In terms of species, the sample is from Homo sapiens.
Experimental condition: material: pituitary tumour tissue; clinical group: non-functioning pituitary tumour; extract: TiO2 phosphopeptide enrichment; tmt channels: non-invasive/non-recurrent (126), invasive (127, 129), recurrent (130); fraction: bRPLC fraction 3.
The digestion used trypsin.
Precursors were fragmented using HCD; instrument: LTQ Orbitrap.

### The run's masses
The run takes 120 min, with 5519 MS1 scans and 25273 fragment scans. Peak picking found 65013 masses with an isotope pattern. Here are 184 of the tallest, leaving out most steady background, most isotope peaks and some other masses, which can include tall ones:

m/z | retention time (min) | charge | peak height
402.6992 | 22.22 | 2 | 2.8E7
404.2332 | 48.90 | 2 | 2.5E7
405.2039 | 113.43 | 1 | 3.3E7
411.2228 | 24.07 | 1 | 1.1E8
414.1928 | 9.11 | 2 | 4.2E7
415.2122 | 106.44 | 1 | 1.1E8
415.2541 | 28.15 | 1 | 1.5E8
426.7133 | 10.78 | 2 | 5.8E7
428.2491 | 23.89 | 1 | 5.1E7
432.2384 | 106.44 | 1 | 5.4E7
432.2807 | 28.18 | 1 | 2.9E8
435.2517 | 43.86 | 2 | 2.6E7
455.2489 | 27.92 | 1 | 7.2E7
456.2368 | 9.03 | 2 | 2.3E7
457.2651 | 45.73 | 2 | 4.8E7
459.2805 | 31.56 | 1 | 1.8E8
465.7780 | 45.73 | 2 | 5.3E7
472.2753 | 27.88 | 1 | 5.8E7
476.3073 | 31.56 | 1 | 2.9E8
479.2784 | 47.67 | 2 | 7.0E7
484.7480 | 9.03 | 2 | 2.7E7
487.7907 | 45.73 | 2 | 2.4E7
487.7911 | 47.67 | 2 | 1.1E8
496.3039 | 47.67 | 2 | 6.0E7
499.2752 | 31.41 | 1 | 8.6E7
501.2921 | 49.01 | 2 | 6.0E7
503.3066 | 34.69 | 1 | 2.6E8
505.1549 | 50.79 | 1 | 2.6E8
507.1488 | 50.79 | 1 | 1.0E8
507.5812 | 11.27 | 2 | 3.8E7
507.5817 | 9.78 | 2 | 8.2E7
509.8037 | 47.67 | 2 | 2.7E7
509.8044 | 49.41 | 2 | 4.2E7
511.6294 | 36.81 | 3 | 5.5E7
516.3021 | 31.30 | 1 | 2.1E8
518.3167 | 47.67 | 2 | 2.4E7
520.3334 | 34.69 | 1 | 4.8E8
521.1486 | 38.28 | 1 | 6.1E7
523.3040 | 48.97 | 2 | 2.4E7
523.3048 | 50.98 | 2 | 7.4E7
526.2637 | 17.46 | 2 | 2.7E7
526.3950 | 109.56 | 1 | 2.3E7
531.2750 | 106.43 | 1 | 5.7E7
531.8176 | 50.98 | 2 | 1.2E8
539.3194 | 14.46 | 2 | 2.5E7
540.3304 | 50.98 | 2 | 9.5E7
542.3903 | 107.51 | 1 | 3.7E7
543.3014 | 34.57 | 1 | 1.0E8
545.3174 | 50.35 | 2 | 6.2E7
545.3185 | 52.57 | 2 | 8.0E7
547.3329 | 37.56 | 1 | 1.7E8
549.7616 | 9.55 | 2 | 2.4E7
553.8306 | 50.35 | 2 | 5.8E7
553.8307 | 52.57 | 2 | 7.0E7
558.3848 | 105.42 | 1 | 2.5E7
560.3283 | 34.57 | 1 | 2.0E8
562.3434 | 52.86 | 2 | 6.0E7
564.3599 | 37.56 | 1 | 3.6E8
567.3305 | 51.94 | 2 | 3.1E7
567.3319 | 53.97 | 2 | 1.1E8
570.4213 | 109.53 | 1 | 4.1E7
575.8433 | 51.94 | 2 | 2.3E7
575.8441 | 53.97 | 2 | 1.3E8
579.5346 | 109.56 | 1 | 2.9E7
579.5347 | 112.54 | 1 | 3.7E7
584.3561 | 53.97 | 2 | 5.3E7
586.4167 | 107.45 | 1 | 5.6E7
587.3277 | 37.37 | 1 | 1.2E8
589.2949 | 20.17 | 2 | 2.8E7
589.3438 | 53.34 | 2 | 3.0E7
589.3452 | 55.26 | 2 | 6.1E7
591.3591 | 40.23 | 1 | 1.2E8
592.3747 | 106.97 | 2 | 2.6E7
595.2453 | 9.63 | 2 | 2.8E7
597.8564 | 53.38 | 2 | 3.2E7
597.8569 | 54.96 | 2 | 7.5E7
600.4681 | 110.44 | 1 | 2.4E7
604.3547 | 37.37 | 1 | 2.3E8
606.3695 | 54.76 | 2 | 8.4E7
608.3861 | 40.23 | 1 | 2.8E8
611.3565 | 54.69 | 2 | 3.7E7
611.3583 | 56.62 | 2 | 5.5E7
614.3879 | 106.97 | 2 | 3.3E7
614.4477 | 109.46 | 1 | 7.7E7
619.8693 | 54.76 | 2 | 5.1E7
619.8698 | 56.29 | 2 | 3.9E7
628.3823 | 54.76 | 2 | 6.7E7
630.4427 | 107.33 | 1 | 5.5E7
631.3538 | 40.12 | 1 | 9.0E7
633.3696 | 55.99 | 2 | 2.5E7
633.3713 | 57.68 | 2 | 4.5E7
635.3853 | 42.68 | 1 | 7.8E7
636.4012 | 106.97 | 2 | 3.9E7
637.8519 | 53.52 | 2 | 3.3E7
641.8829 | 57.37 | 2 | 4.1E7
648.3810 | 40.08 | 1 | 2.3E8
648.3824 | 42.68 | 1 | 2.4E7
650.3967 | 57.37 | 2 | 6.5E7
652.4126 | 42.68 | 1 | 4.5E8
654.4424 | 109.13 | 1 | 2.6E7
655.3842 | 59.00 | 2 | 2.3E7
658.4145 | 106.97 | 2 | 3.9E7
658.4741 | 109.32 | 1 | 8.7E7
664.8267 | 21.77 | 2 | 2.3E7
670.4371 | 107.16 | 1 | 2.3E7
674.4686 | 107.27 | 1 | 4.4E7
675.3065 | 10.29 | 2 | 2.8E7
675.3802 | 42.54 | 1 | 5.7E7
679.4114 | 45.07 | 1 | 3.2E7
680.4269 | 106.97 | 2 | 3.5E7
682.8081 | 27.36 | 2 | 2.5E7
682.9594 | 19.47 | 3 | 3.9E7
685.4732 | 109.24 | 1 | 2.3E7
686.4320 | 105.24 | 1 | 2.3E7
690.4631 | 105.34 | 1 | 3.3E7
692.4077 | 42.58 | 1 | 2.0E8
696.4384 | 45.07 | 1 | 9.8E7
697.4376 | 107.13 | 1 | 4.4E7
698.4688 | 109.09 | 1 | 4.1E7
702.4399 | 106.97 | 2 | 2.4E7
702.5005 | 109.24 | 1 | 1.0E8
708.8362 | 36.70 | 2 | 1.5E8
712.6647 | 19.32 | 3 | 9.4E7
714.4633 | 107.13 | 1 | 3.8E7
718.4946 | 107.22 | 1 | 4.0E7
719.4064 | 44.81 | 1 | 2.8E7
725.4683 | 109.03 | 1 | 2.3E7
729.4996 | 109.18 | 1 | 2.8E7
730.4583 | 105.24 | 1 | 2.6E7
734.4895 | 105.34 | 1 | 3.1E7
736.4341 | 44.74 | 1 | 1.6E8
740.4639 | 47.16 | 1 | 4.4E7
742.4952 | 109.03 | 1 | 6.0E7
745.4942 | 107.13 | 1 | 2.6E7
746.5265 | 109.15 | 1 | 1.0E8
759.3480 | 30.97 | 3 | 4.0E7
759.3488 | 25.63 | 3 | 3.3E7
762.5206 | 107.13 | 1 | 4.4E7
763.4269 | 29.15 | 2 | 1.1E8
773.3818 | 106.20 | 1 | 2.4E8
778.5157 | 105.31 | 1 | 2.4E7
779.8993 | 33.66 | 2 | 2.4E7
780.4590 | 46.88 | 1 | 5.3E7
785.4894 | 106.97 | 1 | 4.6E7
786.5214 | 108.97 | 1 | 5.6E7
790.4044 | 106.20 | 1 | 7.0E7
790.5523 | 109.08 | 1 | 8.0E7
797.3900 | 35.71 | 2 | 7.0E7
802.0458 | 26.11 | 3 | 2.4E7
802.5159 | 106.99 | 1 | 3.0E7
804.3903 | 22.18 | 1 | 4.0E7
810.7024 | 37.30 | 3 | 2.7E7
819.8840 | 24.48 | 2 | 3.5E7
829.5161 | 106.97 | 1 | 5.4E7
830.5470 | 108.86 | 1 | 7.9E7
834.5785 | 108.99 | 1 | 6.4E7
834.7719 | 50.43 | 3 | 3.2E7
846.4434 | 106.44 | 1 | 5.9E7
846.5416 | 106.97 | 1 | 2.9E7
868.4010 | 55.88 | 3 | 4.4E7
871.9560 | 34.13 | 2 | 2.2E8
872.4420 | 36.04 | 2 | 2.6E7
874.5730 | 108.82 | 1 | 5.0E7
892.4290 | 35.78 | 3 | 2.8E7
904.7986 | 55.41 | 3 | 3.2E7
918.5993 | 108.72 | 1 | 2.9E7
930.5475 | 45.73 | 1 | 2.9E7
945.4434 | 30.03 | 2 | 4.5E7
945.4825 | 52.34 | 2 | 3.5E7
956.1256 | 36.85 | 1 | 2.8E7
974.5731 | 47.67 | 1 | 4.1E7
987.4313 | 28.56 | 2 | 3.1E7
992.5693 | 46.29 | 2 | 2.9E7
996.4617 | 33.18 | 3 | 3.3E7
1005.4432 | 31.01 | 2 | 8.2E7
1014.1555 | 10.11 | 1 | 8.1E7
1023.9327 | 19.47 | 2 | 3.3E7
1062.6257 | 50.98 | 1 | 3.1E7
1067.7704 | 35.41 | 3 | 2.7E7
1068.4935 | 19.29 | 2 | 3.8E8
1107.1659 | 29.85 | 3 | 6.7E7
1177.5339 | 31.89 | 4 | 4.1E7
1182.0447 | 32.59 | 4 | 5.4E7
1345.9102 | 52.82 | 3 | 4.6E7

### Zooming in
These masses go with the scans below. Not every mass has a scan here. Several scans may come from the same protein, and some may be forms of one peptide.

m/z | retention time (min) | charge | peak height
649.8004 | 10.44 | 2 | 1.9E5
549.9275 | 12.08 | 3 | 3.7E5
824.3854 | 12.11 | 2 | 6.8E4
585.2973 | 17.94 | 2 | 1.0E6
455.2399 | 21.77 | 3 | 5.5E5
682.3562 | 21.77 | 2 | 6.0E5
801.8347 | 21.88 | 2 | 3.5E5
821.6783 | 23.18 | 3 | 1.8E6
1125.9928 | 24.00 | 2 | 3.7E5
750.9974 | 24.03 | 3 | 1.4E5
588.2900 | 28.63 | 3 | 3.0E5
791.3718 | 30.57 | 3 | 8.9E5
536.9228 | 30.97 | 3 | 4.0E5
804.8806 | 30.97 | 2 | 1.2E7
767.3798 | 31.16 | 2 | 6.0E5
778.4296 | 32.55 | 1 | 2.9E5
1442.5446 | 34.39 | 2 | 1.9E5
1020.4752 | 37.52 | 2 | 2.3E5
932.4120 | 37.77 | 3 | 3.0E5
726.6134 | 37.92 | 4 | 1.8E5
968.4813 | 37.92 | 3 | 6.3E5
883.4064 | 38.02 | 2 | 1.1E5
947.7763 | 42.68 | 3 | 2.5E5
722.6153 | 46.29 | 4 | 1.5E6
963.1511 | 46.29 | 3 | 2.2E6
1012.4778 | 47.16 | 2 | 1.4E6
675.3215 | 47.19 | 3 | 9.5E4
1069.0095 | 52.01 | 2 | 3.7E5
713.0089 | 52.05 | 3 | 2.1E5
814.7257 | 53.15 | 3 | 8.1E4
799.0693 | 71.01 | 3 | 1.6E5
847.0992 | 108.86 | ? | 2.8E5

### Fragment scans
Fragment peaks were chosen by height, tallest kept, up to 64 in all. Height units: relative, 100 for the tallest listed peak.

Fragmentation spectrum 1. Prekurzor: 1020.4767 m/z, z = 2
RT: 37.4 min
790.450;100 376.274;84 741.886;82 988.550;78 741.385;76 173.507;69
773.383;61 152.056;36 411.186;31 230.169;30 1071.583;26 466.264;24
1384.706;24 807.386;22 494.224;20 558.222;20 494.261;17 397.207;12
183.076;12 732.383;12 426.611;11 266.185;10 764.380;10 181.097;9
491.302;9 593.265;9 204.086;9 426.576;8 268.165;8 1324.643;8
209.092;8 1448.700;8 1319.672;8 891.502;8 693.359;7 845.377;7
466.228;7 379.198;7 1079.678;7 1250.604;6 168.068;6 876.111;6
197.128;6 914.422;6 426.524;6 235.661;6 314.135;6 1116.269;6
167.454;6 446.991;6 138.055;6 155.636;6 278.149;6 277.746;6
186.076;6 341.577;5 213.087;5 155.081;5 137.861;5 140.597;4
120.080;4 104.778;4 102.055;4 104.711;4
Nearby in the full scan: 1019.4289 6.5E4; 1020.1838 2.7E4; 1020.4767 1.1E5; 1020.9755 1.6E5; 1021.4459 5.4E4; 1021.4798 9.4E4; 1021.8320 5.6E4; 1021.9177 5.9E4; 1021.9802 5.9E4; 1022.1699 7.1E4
Explained peaks:
ion	m/z
y5	790.450
y1	376.274
y12-CH4SO++ 13C	741.886
y7	988.550
y12-CH4SO++	741.385
y12++	773.383
int. PPTD	411.186
whole tag	230.169
y8-CH4SO	1071.583
y11-CH4SO	1384.706
b8-H3PO4	807.386
int. PPTDM(ox)	558.222
b5-H3PO4	494.261
b4-H3PO4	397.207
b2-H2O	183.076
y12-H2O++	764.380
y2	491.302
y11	1448.700
y6	891.502
y9	1250.604
int. PTD	314.135
a1	102.055
Rank 1: (ac)-SALT(ph)PPTDM(ox)PTPTTDK(tmt)
Estimated probability: 70%
Other contenders: (ac)-S(ph)ALTPPTDM(ox)PTPTTDK(tmt) (30%)
Source protein: Protein RUFY3 (RUFY3, Q7L099)

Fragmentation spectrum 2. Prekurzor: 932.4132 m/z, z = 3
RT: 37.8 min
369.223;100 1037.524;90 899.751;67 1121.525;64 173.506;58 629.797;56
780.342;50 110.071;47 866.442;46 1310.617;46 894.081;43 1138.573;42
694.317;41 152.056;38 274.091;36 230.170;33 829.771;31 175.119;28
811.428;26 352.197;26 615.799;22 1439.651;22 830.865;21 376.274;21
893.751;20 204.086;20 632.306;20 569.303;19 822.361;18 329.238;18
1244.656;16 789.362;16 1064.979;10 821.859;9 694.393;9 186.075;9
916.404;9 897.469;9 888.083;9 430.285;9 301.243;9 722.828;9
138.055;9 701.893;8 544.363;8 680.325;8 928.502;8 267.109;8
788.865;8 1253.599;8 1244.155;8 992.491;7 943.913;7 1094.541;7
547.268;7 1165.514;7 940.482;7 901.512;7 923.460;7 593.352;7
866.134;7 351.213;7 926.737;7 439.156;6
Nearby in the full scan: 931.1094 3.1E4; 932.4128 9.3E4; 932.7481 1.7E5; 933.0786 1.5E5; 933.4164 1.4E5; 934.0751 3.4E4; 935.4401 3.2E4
Explained peaks:
ion	m/z
y3	369.223
y9	1037.524
p-H3PO4+++	899.751
b9-H3PO4	1121.525
b10-H3PO4++	629.797
b13-H3PO4++	780.342
imm. H	110.071
b6	866.442
y12	1310.617
y10	1138.573
b11-H3PO4++	694.317
whole tag	230.170
y1	175.119
y7	811.428
y3-NH3	352.197
y13	1439.651
b14-H3PO4++	830.865
y5	569.303
b1	329.238
b18-H3PO4++	1064.979
b4	694.393
y17-H3PO4++	916.404
b2	430.285
a1	301.243
b12-H3PO4++	722.828
int. EH	267.109
y14++	788.865
y11	1253.599
b8-H3PO4	992.491
b16-H3PO4++	943.913
b7	923.460
b3	593.352
y3-H2O	351.213
p-NH3+++	926.737
int. HEGD	439.156
Rank 1: (tmt)-VTYTGDGS(ph)EHEGDTPELEAEPPR
Estimated probability: 99%
Other contenders: none
Source protein: Zinc finger protein 641 (ZNF641, Q96N77)

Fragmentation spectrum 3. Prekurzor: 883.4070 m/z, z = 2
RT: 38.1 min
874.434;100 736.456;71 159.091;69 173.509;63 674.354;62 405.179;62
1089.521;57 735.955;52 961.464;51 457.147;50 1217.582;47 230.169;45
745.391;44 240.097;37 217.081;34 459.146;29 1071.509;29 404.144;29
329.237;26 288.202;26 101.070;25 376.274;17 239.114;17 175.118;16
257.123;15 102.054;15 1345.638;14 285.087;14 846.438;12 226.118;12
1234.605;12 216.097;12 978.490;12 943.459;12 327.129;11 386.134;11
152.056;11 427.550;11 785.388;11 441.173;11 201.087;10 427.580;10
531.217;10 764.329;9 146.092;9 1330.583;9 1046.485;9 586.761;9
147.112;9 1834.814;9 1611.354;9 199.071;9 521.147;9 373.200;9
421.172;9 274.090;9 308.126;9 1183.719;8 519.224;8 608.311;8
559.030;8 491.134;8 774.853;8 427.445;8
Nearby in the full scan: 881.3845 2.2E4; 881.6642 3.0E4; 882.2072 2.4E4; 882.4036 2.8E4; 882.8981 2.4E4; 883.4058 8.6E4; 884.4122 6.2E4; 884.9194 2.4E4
Explained peaks:
ion	m/z
b6	874.434
imm. W	159.091
b4	674.354
b8	1089.521
b7	961.464
b9	1217.582
whole tag	230.169
b5	745.391
y2-H2O	217.081
b8-H2O	1071.509
b1	329.237
imm. Q	101.070
y1-H2O	102.054
b10	1345.638
a6	846.438
b7-H2O	943.459
y4-H2O	531.217
y3	421.172
Rank 1: (tmt)-VSEEAESQQQWDT
Estimated probability: 99%
Other contenders: none
Source protein: Spectrin beta chain, non-erythrocytic 1 (SPTBN1, Q01082)

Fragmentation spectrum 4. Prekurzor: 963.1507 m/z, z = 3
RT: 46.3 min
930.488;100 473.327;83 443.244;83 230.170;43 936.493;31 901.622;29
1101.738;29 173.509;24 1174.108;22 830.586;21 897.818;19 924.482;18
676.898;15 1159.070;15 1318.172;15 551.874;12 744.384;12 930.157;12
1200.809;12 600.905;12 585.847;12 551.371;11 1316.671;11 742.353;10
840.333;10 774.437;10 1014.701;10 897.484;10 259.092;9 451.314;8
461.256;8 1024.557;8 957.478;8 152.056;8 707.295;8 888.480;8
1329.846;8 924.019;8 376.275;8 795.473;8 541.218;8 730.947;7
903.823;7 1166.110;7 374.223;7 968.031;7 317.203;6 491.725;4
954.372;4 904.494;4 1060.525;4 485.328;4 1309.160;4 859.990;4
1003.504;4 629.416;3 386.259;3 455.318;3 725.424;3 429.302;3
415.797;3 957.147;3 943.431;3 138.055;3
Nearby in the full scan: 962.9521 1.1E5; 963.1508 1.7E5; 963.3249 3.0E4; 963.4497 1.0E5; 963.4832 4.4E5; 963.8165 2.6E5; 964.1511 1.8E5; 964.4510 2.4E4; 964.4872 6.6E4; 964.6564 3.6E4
Explained peaks:
ion	m/z
p-H3PO4+++	930.488
y2	473.327
b3-H3PO4	443.244
whole tag	230.170
y4	901.622
y6	1101.738
y18++	1174.108
y3	830.586
b19-H3PO4++	1159.070
y6++ 13C	551.874
y7	1200.809
y7++	600.905
y6++	551.371
b6-H3PO4	742.353
b6	840.333
y5	1014.701
int. EE	259.092
y4++	451.314
y15++	1024.557
p-NH3+++	957.478
b5-H2O	707.295
y8	1329.846
y13++	924.019
y1	376.275
y10++	795.473
b3	541.218
y9++	730.947
b2	374.223
b1	317.203
b7	954.372
y11++	859.990
int. SLAK(tmt)	629.416
y2-H2O	455.318
int. AK(tmt)	429.302
y3++	415.797
p-H2O+++	957.147
b8-H3PO4	943.431
Rank 1: (tmt)-SGS(ph)PSDNSGAEEMEVSLAK(tmt)PK(tmt)
Estimated probability: 99%
Other contenders: none
Source protein: RAC-alpha serine/threonine-protein kinase (AKT1, P31749)

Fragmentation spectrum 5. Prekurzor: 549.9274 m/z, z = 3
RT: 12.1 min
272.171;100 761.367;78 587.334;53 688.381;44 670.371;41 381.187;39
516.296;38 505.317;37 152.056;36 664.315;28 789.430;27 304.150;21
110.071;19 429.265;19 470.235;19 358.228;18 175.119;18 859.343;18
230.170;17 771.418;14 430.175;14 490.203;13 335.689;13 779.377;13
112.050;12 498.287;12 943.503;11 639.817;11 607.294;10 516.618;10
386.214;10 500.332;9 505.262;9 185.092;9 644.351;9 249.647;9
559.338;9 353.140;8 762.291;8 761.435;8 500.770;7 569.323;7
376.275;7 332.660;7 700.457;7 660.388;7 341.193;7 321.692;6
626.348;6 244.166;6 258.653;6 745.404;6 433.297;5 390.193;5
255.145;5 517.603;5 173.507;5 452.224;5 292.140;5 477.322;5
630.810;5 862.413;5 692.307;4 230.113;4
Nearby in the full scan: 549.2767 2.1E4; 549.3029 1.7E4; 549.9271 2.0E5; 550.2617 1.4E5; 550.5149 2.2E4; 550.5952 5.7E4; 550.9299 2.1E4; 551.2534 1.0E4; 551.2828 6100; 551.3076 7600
Explained peaks:
ion	m/z
y2	272.171
y7-H3PO4	761.367
b4	587.334
b5	688.381
b5-H2O	670.371
y7-H3PO4++	381.187
b3	516.296
y6-H3PO4	664.315
b6	789.430
y5-H3PO4++	304.150
imm. H	110.071
b2	429.265
y4-H3PO4	470.235
b1	358.228
y1	175.119
y7	859.343
whole tag	230.170
b6-H2O	771.418
y7++	430.175
b3-H2O	498.287
b8	943.503
b11-H3PO4++	639.817
y5-H3PO4	607.294
a4	559.338
y5++	353.140
y6	762.291
a6	761.435
b4-H2O	569.323
y6-H3PO4++	332.660
a5	660.388
y3-H3PO4	341.193
y2-NH3	255.145
int. PGH	292.140
y8-H3PO4	862.413
int. ASA	230.113
Rank 1: (tmt)-QASATTPGHES(ph)PR
Estimated probability: 99%
Other contenders: none
Source protein: Protein bassoon (BSN, Q9UPA5)

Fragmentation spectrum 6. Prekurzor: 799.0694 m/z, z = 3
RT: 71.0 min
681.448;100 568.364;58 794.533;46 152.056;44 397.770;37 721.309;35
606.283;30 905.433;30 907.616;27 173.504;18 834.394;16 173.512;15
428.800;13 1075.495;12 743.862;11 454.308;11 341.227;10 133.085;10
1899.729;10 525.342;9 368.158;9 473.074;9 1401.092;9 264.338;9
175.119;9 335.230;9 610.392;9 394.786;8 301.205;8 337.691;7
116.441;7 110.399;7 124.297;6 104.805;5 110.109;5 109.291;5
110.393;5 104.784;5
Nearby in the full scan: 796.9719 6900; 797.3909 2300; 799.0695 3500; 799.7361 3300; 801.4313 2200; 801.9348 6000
Explained peaks:
ion	m/z
b5	681.448
b4	568.364
b6	794.533
y6	721.309
y5	606.283
y8	905.433
b7	907.616
y7	834.394
y10-H3PO4	1075.495
y1	175.119
b1	301.205
Rank 1: (tmt)-APGIILLDEATS(ph)ALDTSNER
Estimated probability: 80%
Other contenders: (tmt)-APGIILLDEAT(ph)SALDTSNER (20%)
Source protein: ATP-binding cassette sub-family B member 6 (ABCB6, Q9NP58)

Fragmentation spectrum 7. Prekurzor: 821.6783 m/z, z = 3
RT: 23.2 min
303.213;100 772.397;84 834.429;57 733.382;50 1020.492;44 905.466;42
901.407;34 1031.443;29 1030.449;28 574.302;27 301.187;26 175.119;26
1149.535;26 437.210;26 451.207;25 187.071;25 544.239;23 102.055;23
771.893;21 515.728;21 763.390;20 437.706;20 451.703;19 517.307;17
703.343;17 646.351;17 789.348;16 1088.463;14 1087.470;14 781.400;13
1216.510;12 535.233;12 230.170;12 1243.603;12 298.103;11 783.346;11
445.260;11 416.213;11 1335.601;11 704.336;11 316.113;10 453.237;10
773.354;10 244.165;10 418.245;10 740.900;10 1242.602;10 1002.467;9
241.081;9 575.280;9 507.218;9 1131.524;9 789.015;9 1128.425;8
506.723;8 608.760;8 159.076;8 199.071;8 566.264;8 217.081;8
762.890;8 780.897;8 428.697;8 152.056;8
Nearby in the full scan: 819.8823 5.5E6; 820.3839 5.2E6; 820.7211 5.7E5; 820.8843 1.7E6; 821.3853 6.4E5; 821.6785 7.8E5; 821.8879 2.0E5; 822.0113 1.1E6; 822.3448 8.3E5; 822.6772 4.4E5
Explained peaks: no assignments
Rank 1: none found

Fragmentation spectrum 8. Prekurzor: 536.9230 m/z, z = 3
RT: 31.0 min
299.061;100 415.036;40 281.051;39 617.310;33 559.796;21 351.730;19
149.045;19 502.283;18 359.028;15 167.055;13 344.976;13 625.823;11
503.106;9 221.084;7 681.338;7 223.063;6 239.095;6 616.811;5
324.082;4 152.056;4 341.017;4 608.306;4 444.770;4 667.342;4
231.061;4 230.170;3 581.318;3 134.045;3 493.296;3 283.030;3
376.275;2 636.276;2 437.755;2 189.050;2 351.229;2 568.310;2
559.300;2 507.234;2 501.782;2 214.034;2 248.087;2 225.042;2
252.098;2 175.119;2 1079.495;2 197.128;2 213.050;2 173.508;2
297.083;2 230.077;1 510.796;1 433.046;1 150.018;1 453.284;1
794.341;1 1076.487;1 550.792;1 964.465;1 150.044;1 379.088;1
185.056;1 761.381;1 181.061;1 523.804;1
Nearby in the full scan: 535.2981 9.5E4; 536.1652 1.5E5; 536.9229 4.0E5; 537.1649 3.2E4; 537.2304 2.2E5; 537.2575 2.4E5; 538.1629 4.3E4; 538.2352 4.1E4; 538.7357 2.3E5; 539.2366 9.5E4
Explained peaks:
ion	m/z
b6++	617.310
b5++	559.796
b2++	351.730
b4++	502.283
b7++	681.338
b6-H2O++	608.306
b3++	444.770
y2-NH3	231.061
whole tag	230.170
y1	134.045
y2	248.087
y2-H2O	230.077
b5-H2O++	550.792
Rank 1: (tmt)-K(tmt)DWDDDQND
Estimated probability: 99%
Other contenders: none
Source protein: T-complex protein 1 subunit theta (CCT8, P50990)

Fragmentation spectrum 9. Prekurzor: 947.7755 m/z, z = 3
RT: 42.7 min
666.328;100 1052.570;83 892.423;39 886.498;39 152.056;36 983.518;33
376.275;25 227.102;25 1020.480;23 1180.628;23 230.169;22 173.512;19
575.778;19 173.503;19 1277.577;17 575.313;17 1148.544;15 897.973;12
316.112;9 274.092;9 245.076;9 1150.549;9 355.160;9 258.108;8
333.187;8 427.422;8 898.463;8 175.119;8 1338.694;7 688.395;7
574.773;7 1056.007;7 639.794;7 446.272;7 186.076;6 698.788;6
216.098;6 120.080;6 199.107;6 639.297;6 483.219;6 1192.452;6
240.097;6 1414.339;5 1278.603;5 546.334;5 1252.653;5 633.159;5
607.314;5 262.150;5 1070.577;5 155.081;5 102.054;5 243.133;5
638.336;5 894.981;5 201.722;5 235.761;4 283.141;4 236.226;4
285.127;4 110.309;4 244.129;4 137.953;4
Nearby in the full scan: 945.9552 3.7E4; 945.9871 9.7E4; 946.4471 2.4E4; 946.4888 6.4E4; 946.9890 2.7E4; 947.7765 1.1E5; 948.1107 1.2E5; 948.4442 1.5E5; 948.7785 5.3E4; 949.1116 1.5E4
Explained peaks:
ion	m/z
b4	666.328
y10-H3PO4	1052.570
b6	892.423
y8	886.498
int. EP	227.102
b7	1020.480
y12-H3PO4	1180.628
whole tag	230.169
y10++	575.778
b9	1277.577
y5	575.313
b8	1148.544
y10	1150.549
int. PEQ	355.160
int. EQ	258.108
y3	333.187
y1	175.119
y14-H3PO4	1338.694
y6	688.395
y4	446.272
int. GAS	216.098
int. PT	199.107
int. PEQQ	483.219
int. EQ-H2O	240.097
y12	1278.603
y2	262.150
imm. E	102.054
int. LE	243.133
a4	638.336
Rank 1: (tmt)-GYSEPEQQEGASAGAPS(ph)PTLELASR
Estimated probability: 99%
Other contenders: none
Source protein: BTB/POZ domain-containing protein KCTD12 (KCTD12, Q96CX2)

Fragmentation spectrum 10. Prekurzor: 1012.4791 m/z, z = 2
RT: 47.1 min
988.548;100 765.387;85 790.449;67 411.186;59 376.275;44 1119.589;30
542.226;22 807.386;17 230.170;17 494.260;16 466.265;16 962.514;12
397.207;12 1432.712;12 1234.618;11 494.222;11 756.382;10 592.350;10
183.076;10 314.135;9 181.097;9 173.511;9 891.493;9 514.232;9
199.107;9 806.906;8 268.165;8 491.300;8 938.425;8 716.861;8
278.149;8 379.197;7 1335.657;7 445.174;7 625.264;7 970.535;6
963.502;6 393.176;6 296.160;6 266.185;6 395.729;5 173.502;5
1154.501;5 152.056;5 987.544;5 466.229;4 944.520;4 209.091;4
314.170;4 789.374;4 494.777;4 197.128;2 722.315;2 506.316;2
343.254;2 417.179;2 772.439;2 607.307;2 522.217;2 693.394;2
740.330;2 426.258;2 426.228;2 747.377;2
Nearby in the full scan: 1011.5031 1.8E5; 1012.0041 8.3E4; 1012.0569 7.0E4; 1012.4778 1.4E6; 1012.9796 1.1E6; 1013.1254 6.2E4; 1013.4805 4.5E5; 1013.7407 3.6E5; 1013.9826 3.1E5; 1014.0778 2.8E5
Explained peaks:
ion	m/z
y7	988.548
y12++	765.387
y5	790.449
int. PPTD	411.186
y1	376.275
y8	1119.589
int. PPTDM	542.226
b8-H3PO4	807.386
whole tag	230.170
b5-H3PO4	494.260
b4-H3PO4	397.207
y11	1432.712
y9	1234.618
y12-H2O++	756.382
y3	592.350
b2-H2O	183.076
int. PTD	314.135
int. PT-H2O	181.097
y6	891.493
int. PT	199.107
y13-H3PO4++	806.906
y2	491.300
b9-H3PO4	938.425
y11++	716.861
y10	1335.657
int. PTDM	445.174
y7-H2O	970.535
b3-H2O	296.160
b3	314.170
y5-H2O	772.439
y4	693.394
Rank 1: (ac)-SALT(ph)PPTDMPTPTTDK(tmt)
Estimated probability: 98%
Other contenders: none
Source protein: Protein RUFY3 (RUFY3, Q7L099)

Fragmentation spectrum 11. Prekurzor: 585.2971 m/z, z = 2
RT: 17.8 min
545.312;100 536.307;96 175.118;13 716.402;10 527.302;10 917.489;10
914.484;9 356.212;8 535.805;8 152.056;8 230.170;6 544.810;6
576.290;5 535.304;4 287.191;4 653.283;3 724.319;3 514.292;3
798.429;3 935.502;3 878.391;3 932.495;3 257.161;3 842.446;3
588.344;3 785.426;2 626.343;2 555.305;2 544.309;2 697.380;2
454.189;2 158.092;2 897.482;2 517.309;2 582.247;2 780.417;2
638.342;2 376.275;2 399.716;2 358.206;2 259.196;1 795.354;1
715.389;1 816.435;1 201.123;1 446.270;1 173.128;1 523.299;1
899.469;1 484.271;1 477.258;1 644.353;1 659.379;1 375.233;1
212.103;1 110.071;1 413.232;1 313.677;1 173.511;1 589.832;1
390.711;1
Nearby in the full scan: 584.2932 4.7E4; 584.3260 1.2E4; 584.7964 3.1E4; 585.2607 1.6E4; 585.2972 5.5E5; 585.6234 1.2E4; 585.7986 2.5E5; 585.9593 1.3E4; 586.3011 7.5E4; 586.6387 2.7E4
Explained peaks:
ion	m/z
p-H3PO4++	536.307
y1	175.118
y8	716.402
b2-H3PO4	356.212
whole tag	230.170
p-H2O++	576.290
b1	287.191
b5	653.283
b6	724.319
b8-H3PO4	798.429
b8-H2O	878.391
y2-NH3	257.161
y6	588.344
y9-H3PO4	785.426
b6-H3PO4	626.343
b5-H3PO4	555.305
b7-H3PO4	697.380
b2	454.189
y1-NH3	158.092
y5	517.309
b4	582.247
y3-NH3	358.206
a1	259.196
b7	795.354
int. TV	201.123
y4	446.270
int. TV-CO	173.128
b4-H3PO4	484.271
y7	659.379
y3	375.233
b3-H3PO4	413.232
Rank 1: (tmt)-GS(ph)GAAAATVR
Estimated probability: 99%
Other contenders: none
Source protein: Conserved oligomeric Golgi complex subunit 5 (COG5, Q9UP83)

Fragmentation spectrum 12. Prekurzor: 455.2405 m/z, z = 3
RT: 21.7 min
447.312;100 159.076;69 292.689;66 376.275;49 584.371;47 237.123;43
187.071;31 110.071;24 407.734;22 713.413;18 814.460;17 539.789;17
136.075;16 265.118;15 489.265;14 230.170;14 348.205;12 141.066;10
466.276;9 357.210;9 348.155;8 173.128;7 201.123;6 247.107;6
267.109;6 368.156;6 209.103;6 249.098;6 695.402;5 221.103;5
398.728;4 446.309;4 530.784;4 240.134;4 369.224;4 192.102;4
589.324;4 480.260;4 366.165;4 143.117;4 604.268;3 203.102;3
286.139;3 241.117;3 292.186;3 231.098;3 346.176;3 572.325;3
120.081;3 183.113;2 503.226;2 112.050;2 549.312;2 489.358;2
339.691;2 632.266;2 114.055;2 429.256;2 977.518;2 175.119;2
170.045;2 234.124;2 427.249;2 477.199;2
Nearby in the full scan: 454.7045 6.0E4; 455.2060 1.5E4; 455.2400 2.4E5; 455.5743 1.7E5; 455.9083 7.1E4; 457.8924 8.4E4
Explained peaks:
ion	m/z
y2	447.312
a2	159.076
y3++	292.689
y1	376.275
y3	584.371
int. TY-CO	237.123
b2	187.071
imm. H	110.071
y5++	407.734
y4	713.413
y5	814.460
y7++	539.789
imm. Y	136.075
int. TY	265.118
y6++	489.265
whole tag	230.170
y4-H2O++	348.205
y4++	357.210
int. TYT-H2O	348.155
int. VT-CO	173.128
int. VT	201.123
int. TY-H2O	247.107
int. EH	267.109
int. TEH	368.156
int. HA	209.103
int. EH-H2O	249.098
y4-H2O	695.402
y5-H2O++	398.728
y7-H2O++	530.784
y8++	589.324
y6-H2O++	480.260
int. TYT	366.165
int. TE-CO	203.102
b3	286.139
int. TE	231.098
int. VT-H2O	183.113
y6	977.518
Rank 1: DAVTYTEHAK(tmt)
Estimated probability: 99%
Other contenders: none
Source protein: Histone H4 (H4C1, P62805)

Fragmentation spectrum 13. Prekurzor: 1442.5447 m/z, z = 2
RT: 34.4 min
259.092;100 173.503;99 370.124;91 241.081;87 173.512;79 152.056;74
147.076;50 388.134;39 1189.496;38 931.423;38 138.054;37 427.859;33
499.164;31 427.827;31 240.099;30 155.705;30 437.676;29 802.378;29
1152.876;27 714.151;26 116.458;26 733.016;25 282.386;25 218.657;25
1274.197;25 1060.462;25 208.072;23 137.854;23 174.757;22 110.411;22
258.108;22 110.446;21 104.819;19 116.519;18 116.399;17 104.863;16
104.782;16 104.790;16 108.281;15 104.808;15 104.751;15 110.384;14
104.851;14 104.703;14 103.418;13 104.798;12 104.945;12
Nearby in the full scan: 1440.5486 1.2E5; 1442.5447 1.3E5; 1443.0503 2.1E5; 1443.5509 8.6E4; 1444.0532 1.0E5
Explained peaks:
ion	m/z
b8	1189.496
b6	931.423
b7	1060.462
Rank 1: (tmt)-EVDQDDEENSEEDEM(ox)DS(ph)GTMVR
Estimated probability: 25%
Other contenders: (tmt)-EVDQDDEENS(ph)EEDEMDSGTM(ox)VR (10%); (tmt)-EVDQDDEENSEEDEM(ox)DSGT(ph)MVR (10%); (tmt)-EVDQDDEENS(ph)EEDEM(ox)DSGTMVR (10%); something else (45%)
Source protein: Serine/threonine-protein kinase 4 (STK4, Q13043), if the peptide is right

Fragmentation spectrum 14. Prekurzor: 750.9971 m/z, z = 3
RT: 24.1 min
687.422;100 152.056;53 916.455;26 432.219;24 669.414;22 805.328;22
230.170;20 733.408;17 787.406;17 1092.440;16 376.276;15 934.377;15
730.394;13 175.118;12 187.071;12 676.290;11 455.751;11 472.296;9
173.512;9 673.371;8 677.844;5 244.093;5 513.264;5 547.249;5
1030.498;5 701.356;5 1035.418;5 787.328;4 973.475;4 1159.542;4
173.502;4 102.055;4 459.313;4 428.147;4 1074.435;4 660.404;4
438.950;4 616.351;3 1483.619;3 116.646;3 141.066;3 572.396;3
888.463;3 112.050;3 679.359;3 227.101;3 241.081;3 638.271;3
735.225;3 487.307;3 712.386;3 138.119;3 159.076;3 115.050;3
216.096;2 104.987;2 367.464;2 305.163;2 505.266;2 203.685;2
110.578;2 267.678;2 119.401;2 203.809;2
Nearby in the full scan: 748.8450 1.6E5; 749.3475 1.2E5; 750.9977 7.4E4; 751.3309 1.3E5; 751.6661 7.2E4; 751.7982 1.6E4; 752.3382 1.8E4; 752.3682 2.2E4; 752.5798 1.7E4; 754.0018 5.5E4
Explained peaks:
ion	m/z
b8	916.455
y4	432.219
y7	805.328
whole tag	230.170
b7	787.406
y10	1092.440
y8	934.377
b6	730.394
y1	175.118
y6	676.290
b2	472.296
b5	673.371
int. GGE	244.093
y5	547.249
b10	1030.498
y9	1035.418
b9	973.475
b11	1159.542
imm. E	102.055
y10-H2O	1074.435
b4	616.351
a8	888.463
b6-H2O	712.386
Rank 1: (tmt)-LESGGGGEGGEGTEEEDGAER
Estimated probability: 99%
Other contenders: none
Source protein: Protein arginine N-methyltransferase 6 (PRMT6, Q96LA8)

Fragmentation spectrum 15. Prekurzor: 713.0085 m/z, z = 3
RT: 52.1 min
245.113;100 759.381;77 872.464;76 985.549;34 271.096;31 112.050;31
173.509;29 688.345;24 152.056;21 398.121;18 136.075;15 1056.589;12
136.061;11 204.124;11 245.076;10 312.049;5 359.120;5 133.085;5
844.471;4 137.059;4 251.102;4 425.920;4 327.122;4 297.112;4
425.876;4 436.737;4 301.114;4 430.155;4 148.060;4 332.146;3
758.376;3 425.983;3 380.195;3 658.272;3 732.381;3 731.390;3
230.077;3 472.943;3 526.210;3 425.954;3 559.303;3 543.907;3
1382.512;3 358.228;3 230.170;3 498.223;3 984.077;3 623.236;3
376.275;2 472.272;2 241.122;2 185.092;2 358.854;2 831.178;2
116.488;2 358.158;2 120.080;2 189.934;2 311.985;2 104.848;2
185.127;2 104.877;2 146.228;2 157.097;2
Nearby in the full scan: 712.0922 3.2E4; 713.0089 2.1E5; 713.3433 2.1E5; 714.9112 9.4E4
Explained peaks:
ion	m/z
y2	245.113
b5	759.381
b6	872.464
b7	985.549
b4	688.345
imm. Y	136.075
b8	1056.589
int. DE	245.076
int. NDE	359.120
a6	844.471
int. YS	251.102
int. AND	301.114
int. ANDE	430.155
y1	148.060
y3	332.146
a5	731.390
int. ND	230.077
b3	559.303
b1	358.228
whole tag	230.170
b2	472.272
int. SP	185.092
int. DEL	358.158
int. AL	185.127
int. SP-CO	157.097
Rank 1: (tmt)-QNSEALIANDELDYSPE
Estimated probability: 99%
Other contenders: none
Source protein: Solute carrier family 7 member 14 (SLC7A14, Q8TBB6)

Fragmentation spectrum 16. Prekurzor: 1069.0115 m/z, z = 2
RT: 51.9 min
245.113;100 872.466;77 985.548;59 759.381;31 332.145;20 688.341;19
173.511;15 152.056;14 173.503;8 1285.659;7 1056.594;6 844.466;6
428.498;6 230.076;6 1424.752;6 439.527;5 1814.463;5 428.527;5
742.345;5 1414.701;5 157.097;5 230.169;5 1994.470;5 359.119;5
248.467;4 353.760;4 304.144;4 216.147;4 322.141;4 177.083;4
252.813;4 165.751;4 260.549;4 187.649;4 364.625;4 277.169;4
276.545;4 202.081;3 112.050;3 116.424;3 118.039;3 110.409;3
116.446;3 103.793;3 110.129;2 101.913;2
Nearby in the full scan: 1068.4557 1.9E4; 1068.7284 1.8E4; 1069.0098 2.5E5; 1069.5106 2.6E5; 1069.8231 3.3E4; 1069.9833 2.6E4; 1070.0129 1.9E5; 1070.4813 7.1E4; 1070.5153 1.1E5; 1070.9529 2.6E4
Same neutral mass as scan 15, at another charge and at about the same time. Shared peaks include that scan's b4, b5, b6, b7, b8, y2 and y3.
Explained peaks:
ion	m/z
y2	245.113
b6	872.466
b7	985.548
b5	759.381
y3	332.145
b4	688.341
b10	1285.659
b8	1056.594
a6	844.466
int. ND	230.076
b11	1414.701
whole tag	230.169
int. NDE	359.119
int. NS	202.081
Rank 1: (tmt)-QNSEALIANDELDYSPE
Estimated probability: 99%
Other contenders: none
Source protein: Solute carrier family 7 member 14 (SLC7A14, Q8TBB6)

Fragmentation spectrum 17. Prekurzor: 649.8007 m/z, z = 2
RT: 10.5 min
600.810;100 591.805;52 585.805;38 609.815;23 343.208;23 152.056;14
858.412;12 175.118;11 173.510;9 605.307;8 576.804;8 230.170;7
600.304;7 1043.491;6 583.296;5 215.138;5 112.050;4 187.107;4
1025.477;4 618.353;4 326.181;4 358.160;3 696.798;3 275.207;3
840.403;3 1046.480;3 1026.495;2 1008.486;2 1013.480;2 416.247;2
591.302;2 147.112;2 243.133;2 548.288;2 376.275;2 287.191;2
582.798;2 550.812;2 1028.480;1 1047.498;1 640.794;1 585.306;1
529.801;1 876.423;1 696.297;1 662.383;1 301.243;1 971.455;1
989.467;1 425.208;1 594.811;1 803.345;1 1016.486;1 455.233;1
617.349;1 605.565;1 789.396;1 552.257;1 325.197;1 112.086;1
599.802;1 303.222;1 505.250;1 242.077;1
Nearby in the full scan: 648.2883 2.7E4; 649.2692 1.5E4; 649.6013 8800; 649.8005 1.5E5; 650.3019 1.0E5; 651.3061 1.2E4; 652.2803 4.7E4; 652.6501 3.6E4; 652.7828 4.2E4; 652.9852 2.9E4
Explained peaks:
ion	m/z
p-H3PO4++	600.810
y3	343.208
b8-H3PO4	858.412
y1	175.118
b5	605.307
whole tag	230.170
y3-NH3	326.181
b10-H3PO4	1026.495
b4	548.288
b1	287.191
p-H2O++	640.794
b7	789.396
y3-H2O	325.197
imm. R-NH3	112.086
Rank 1: (tmt)-GSSSGPSS(ph)PAR
Estimated probability: 98%
Other contenders: none
Source protein: Microtubule-associated tumor suppressor candidate 2 (MTUS2, Q5JR59)

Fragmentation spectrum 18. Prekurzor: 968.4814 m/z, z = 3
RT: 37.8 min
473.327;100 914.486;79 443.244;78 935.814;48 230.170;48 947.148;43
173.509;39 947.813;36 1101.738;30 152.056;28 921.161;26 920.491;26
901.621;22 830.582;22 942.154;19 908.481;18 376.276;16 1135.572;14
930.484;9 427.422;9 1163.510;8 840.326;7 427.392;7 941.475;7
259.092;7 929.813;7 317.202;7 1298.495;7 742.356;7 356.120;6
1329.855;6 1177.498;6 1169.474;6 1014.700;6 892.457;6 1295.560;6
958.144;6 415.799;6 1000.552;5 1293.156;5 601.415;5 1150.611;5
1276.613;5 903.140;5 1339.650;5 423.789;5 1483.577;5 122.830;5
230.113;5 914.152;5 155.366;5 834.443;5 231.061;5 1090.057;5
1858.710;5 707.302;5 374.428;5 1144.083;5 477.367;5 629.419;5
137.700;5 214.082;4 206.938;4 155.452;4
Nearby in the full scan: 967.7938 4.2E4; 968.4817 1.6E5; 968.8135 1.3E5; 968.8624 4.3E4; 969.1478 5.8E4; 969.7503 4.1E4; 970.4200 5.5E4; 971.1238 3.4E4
Against scan 4, the neutral mass is about 15.99 Da heavier. Recurring here: that scan's y1, y2, y3, y3++, y4, y5, y6 and y8.
Explained peaks:
ion	m/z
y2	473.327
b3-H3PO4	443.244
p-H3PO4+++	935.814
whole tag	230.170
p-CH4SO+++	947.148
y6	1101.738
y4	901.621
y3	830.582
y1	376.276
b6	840.326
b1	317.202
b11	1298.495
b6-H3PO4	742.356
y8	1329.855
b10	1169.474
y5	1014.700
y3++	415.799
y16++	1090.057
b5-H2O	707.302
int. SLAK(tmt)	629.419
Rank 1: (tmt)-SGS(ph)PSDNSGAEEM(ox)EVSLAK(tmt)PK(tmt)
Estimated probability: 98%
Other contenders: none
Source protein: RAC-alpha serine/threonine-protein kinase (AKT1, P31749)

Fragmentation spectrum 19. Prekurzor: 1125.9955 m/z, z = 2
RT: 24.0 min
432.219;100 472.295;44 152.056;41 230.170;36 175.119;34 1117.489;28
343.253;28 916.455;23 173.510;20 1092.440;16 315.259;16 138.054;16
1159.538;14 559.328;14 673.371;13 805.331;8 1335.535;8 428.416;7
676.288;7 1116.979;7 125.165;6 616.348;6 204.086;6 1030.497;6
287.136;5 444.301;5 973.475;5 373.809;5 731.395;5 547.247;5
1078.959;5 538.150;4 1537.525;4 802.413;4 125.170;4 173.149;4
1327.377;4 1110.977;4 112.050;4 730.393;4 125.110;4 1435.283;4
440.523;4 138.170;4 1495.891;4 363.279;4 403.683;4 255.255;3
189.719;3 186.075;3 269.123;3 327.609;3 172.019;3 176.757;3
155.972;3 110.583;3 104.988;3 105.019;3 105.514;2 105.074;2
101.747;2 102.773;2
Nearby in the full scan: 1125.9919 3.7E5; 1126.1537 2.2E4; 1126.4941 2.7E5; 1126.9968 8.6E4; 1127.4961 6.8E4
Same neutral mass as scan 14, at another charge and at about the same time. Recurring here: scan 14's b10, b11, y1, y4, y5, y6, y7 and y10.
Explained peaks:
ion	m/z
y4	432.219
b2	472.295
whole tag	230.170
y1	175.119
b1	343.253
b8	916.455
y10	1092.440
a1	315.259
b11	1159.538
b3	559.328
b5	673.371
y7	805.331
y13	1335.535
y6	676.288
p-H2O++	1116.979
b4	616.348
b10	1030.497
y2-NH3	287.136
a2	444.301
b9	973.475
y5	547.247
b6	730.393
Rank 1: (tmt)-LESGGGGEGGEGTEEEDGAER
Estimated probability: 99%
Other contenders: none
Source protein: Protein arginine N-methyltransferase 6 (PRMT6, Q96LA8)

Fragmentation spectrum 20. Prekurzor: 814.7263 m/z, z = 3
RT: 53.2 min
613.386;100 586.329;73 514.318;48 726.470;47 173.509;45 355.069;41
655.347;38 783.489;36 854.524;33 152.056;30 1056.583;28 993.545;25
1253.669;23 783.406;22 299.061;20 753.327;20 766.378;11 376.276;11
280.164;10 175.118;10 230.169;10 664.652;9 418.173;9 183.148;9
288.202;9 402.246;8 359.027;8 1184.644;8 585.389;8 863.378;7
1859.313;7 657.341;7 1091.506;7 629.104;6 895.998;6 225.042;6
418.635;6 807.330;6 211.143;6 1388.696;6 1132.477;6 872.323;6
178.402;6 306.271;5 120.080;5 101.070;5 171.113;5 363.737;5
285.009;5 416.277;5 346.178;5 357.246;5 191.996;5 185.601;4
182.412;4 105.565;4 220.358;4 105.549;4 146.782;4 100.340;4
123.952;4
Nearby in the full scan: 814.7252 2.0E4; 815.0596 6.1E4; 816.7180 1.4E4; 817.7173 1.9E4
Explained peaks:
ion	m/z
b4	613.386
y5	586.329
b3	514.318
b5	726.470
y6-H3PO4	655.347
b6	783.489
b7	854.524
b9	1056.583
y9-H3PO4	993.545
b11-H3PO4	1253.669
y7-H3PO4	783.406
y6	753.327
y1	175.118
whole tag	230.169
int. PL-CO	183.148
y2	288.202
y3	402.246
b10	1184.644
a4	585.389
y7-H2O	863.378
int. PL	211.143
imm. Q	101.070
int. IG	171.113
Rank 1: (tmt)-GLNVIGASDQS(ph)PLQS(ph)PSNLR
Estimated probability: 98%
Other contenders: none
Source protein: Pleckstrin homology domain-containing family A member 5 (PLEKHA5, Q9HAU0)

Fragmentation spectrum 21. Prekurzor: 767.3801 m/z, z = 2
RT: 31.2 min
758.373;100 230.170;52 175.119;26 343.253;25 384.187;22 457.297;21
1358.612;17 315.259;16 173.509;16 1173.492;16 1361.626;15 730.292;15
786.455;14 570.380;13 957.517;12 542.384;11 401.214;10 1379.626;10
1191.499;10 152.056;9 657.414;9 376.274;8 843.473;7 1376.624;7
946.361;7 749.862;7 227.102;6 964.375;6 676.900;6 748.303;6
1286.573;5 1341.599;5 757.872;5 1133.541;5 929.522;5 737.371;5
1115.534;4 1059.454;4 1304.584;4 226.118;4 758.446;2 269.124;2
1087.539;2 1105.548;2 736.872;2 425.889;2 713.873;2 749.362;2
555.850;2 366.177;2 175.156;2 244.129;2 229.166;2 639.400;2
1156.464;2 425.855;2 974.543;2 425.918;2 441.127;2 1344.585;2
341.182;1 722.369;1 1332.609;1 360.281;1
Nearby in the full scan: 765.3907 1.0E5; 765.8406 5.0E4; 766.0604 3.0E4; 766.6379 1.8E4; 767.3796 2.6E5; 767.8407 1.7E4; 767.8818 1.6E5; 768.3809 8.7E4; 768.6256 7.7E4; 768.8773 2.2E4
Explained peaks: no assignments
Rank 1: not identified

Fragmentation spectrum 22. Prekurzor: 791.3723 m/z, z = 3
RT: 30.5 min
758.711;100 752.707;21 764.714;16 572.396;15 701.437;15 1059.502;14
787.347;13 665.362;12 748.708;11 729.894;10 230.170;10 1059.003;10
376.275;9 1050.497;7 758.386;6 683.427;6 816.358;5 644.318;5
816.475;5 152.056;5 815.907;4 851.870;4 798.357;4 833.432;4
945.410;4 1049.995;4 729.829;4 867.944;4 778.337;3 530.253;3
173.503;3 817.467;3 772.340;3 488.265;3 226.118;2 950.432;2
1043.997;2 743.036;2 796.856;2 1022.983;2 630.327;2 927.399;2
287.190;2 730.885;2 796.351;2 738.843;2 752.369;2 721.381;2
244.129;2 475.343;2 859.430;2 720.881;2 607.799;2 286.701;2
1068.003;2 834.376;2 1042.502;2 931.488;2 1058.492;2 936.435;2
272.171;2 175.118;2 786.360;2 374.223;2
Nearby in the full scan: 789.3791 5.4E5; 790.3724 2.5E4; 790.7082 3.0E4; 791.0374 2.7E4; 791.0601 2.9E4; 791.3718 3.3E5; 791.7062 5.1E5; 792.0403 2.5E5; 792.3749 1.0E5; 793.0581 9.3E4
Explained peaks:
ion	m/z
p-H3PO4+++	758.711
y3	572.396
y4	701.437
b14-H3PO4++	787.347
y9++	665.362
whole tag	230.170
y1	376.275
y4-H2O	683.427
b6-H3PO4	644.318
y12++	815.907
b15-H3PO4++	851.870
b9-H3PO4	945.410
b13-H3PO4++	729.829
b4	488.265
b1	287.190
y10-H2O++ 13C	721.381
y2	475.343
y13++	859.430
y10-H2O++	720.881
b11-H3PO4++	607.799
y3++	286.701
y6	931.488
b10-H3PO4	1058.492
b2	374.223
Rank 1: (tmt)-GSGGS(ph)SGDELREDDEPVK(tmt)
Estimated probability: 60%
Other contenders: (tmt)-GSGGSS(ph)GDELREDDEPVK(tmt) (35%)
Source protein: Hepatoma-derived growth factor-related protein 2 (HDGFL2, Q7Z4V5)

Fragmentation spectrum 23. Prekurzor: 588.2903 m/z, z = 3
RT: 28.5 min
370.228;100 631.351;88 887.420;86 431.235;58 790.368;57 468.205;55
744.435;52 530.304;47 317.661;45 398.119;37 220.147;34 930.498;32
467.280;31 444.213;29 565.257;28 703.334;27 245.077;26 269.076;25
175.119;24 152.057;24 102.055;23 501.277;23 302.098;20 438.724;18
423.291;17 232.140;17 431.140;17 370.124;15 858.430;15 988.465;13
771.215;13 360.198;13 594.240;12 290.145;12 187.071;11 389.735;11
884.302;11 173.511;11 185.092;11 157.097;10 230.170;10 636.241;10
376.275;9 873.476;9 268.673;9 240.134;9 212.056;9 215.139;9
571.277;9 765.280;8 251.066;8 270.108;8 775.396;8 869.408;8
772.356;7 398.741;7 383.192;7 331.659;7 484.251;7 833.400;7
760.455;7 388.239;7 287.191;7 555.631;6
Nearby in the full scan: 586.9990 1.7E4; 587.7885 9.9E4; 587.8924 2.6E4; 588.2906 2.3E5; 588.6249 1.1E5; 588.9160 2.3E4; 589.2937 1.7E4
Explained peaks:
ion	m/z
b2-H3PO4	370.228
y8	887.420
y7	790.368
b2	468.205
b3-H3PO4	467.280
y8++	444.213
b3	565.257
y6	703.334
y1	175.119
y4	501.277
b6-H2O	858.430
y9	988.465
whole tag	230.170
y5-NH3	571.277
b5	775.396
y8-H2O	869.408
y7-H2O	772.356
y4-NH3	484.251
b1	287.191
p-H3PO4+++	555.631
Rank 1: (tmt)-GT(ph)PPLTPSDSPQTR
Estimated probability: 99%
Other contenders: none
Source protein: Zinc finger CCHC domain-containing protein 8 (ZCCHC8, Q6NZY4)

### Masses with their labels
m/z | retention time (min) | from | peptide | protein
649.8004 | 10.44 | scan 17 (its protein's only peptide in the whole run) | (tmt)-GSSSGPSS(ph)PAR | MTUS2 (rests on one peptide)
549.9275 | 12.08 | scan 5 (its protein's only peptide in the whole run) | (tmt)-QASATTPGHES(ph)PR | BSN (rests on one peptide)
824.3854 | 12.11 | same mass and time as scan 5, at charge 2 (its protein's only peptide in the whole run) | (tmt)-QASATTPGHES(ph)PR | BSN (rests on one peptide)
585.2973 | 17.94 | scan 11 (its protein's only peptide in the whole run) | (tmt)-GS(ph)GAAAATVR | COG5 (rests on one peptide)
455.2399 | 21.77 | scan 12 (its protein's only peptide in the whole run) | DAVTYTEHAK(tmt) | H4C1 (rests on one peptide)
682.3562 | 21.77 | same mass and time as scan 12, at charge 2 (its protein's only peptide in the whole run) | DAVTYTEHAK(tmt) | H4C1 (rests on one peptide)
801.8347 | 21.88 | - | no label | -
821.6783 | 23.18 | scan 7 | no label | -
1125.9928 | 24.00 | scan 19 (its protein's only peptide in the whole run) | (tmt)-LESGGGGEGGEGTEEEDGAER | PRMT6 (rests on one peptide)
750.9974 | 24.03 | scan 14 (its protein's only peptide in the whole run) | (tmt)-LESGGGGEGGEGTEEEDGAER | PRMT6 (rests on one peptide)
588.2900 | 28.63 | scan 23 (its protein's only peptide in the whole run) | (tmt)-GT(ph)PPLTPSDSPQTR | ZCCHC8 (rests on one peptide)
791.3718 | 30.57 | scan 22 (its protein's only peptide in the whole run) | (tmt)-GSGGS(ph)SGDELREDDEPVK(tmt) (site uncertain) | HDGFL2 (rests on one peptide)
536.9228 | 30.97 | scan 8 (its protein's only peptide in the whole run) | (tmt)-K(tmt)DWDDDQND | CCT8 (rests on one peptide)
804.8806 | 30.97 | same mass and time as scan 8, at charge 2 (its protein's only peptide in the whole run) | (tmt)-K(tmt)DWDDDQND | CCT8 (rests on one peptide)
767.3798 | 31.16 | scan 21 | no label | -
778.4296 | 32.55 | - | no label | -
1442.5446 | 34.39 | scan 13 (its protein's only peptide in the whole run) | (tmt)-EVDQDDEENSEEDEM(ox)DS(ph)GTMVR (only a guess) | STK4, if the peptide is right (rests on one peptide)
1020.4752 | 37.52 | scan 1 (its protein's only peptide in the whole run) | (ac)-SALT(ph)PPTDM(ox)PTPTTDK(tmt) (site uncertain) | RUFY3 (rests on one peptide)
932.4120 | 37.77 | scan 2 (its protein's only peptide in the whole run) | (tmt)-VTYTGDGS(ph)EHEGDTPELEAEPPR | ZNF641 (rests on one peptide)
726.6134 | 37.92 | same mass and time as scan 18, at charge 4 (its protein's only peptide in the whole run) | (tmt)-SGS(ph)PSDNSGAEEM(ox)EVSLAK(tmt)PK(tmt) | AKT1 (rests on one peptide)
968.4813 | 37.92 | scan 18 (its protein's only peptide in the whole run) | (tmt)-SGS(ph)PSDNSGAEEM(ox)EVSLAK(tmt)PK(tmt) | AKT1 (rests on one peptide)
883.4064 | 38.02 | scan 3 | (tmt)-VSEEAESQQQWDT | SPTBN1
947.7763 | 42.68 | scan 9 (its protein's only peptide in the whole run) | (tmt)-GYSEPEQQEGASAGAPS(ph)PTLELASR | KCTD12 (rests on one peptide)
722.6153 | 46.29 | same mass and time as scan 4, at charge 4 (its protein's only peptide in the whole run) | (tmt)-SGS(ph)PSDNSGAEEMEVSLAK(tmt)PK(tmt) | AKT1 (rests on one peptide)
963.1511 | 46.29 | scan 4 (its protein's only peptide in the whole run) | (tmt)-SGS(ph)PSDNSGAEEMEVSLAK(tmt)PK(tmt) | AKT1 (rests on one peptide)
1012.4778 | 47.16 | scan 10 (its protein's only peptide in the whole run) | (ac)-SALT(ph)PPTDMPTPTTDK(tmt) | RUFY3 (rests on one peptide)
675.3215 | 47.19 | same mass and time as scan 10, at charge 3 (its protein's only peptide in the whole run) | (ac)-SALT(ph)PPTDMPTPTTDK(tmt) | RUFY3 (rests on one peptide)
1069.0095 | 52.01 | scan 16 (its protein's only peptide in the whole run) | (tmt)-QNSEALIANDELDYSPE | SLC7A14 (rests on one peptide)
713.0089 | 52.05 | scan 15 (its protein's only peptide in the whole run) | (tmt)-QNSEALIANDELDYSPE | SLC7A14 (rests on one peptide)
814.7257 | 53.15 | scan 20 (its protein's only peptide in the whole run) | (tmt)-GLNVIGASDQS(ph)PLQS(ph)PSNLR | PLEKHA5 (rests on one peptide)
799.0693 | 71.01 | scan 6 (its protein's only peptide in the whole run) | (tmt)-APGIILLDEATS(ph)ALDTSNER (site uncertain) | ABCB6 (rests on one peptide)
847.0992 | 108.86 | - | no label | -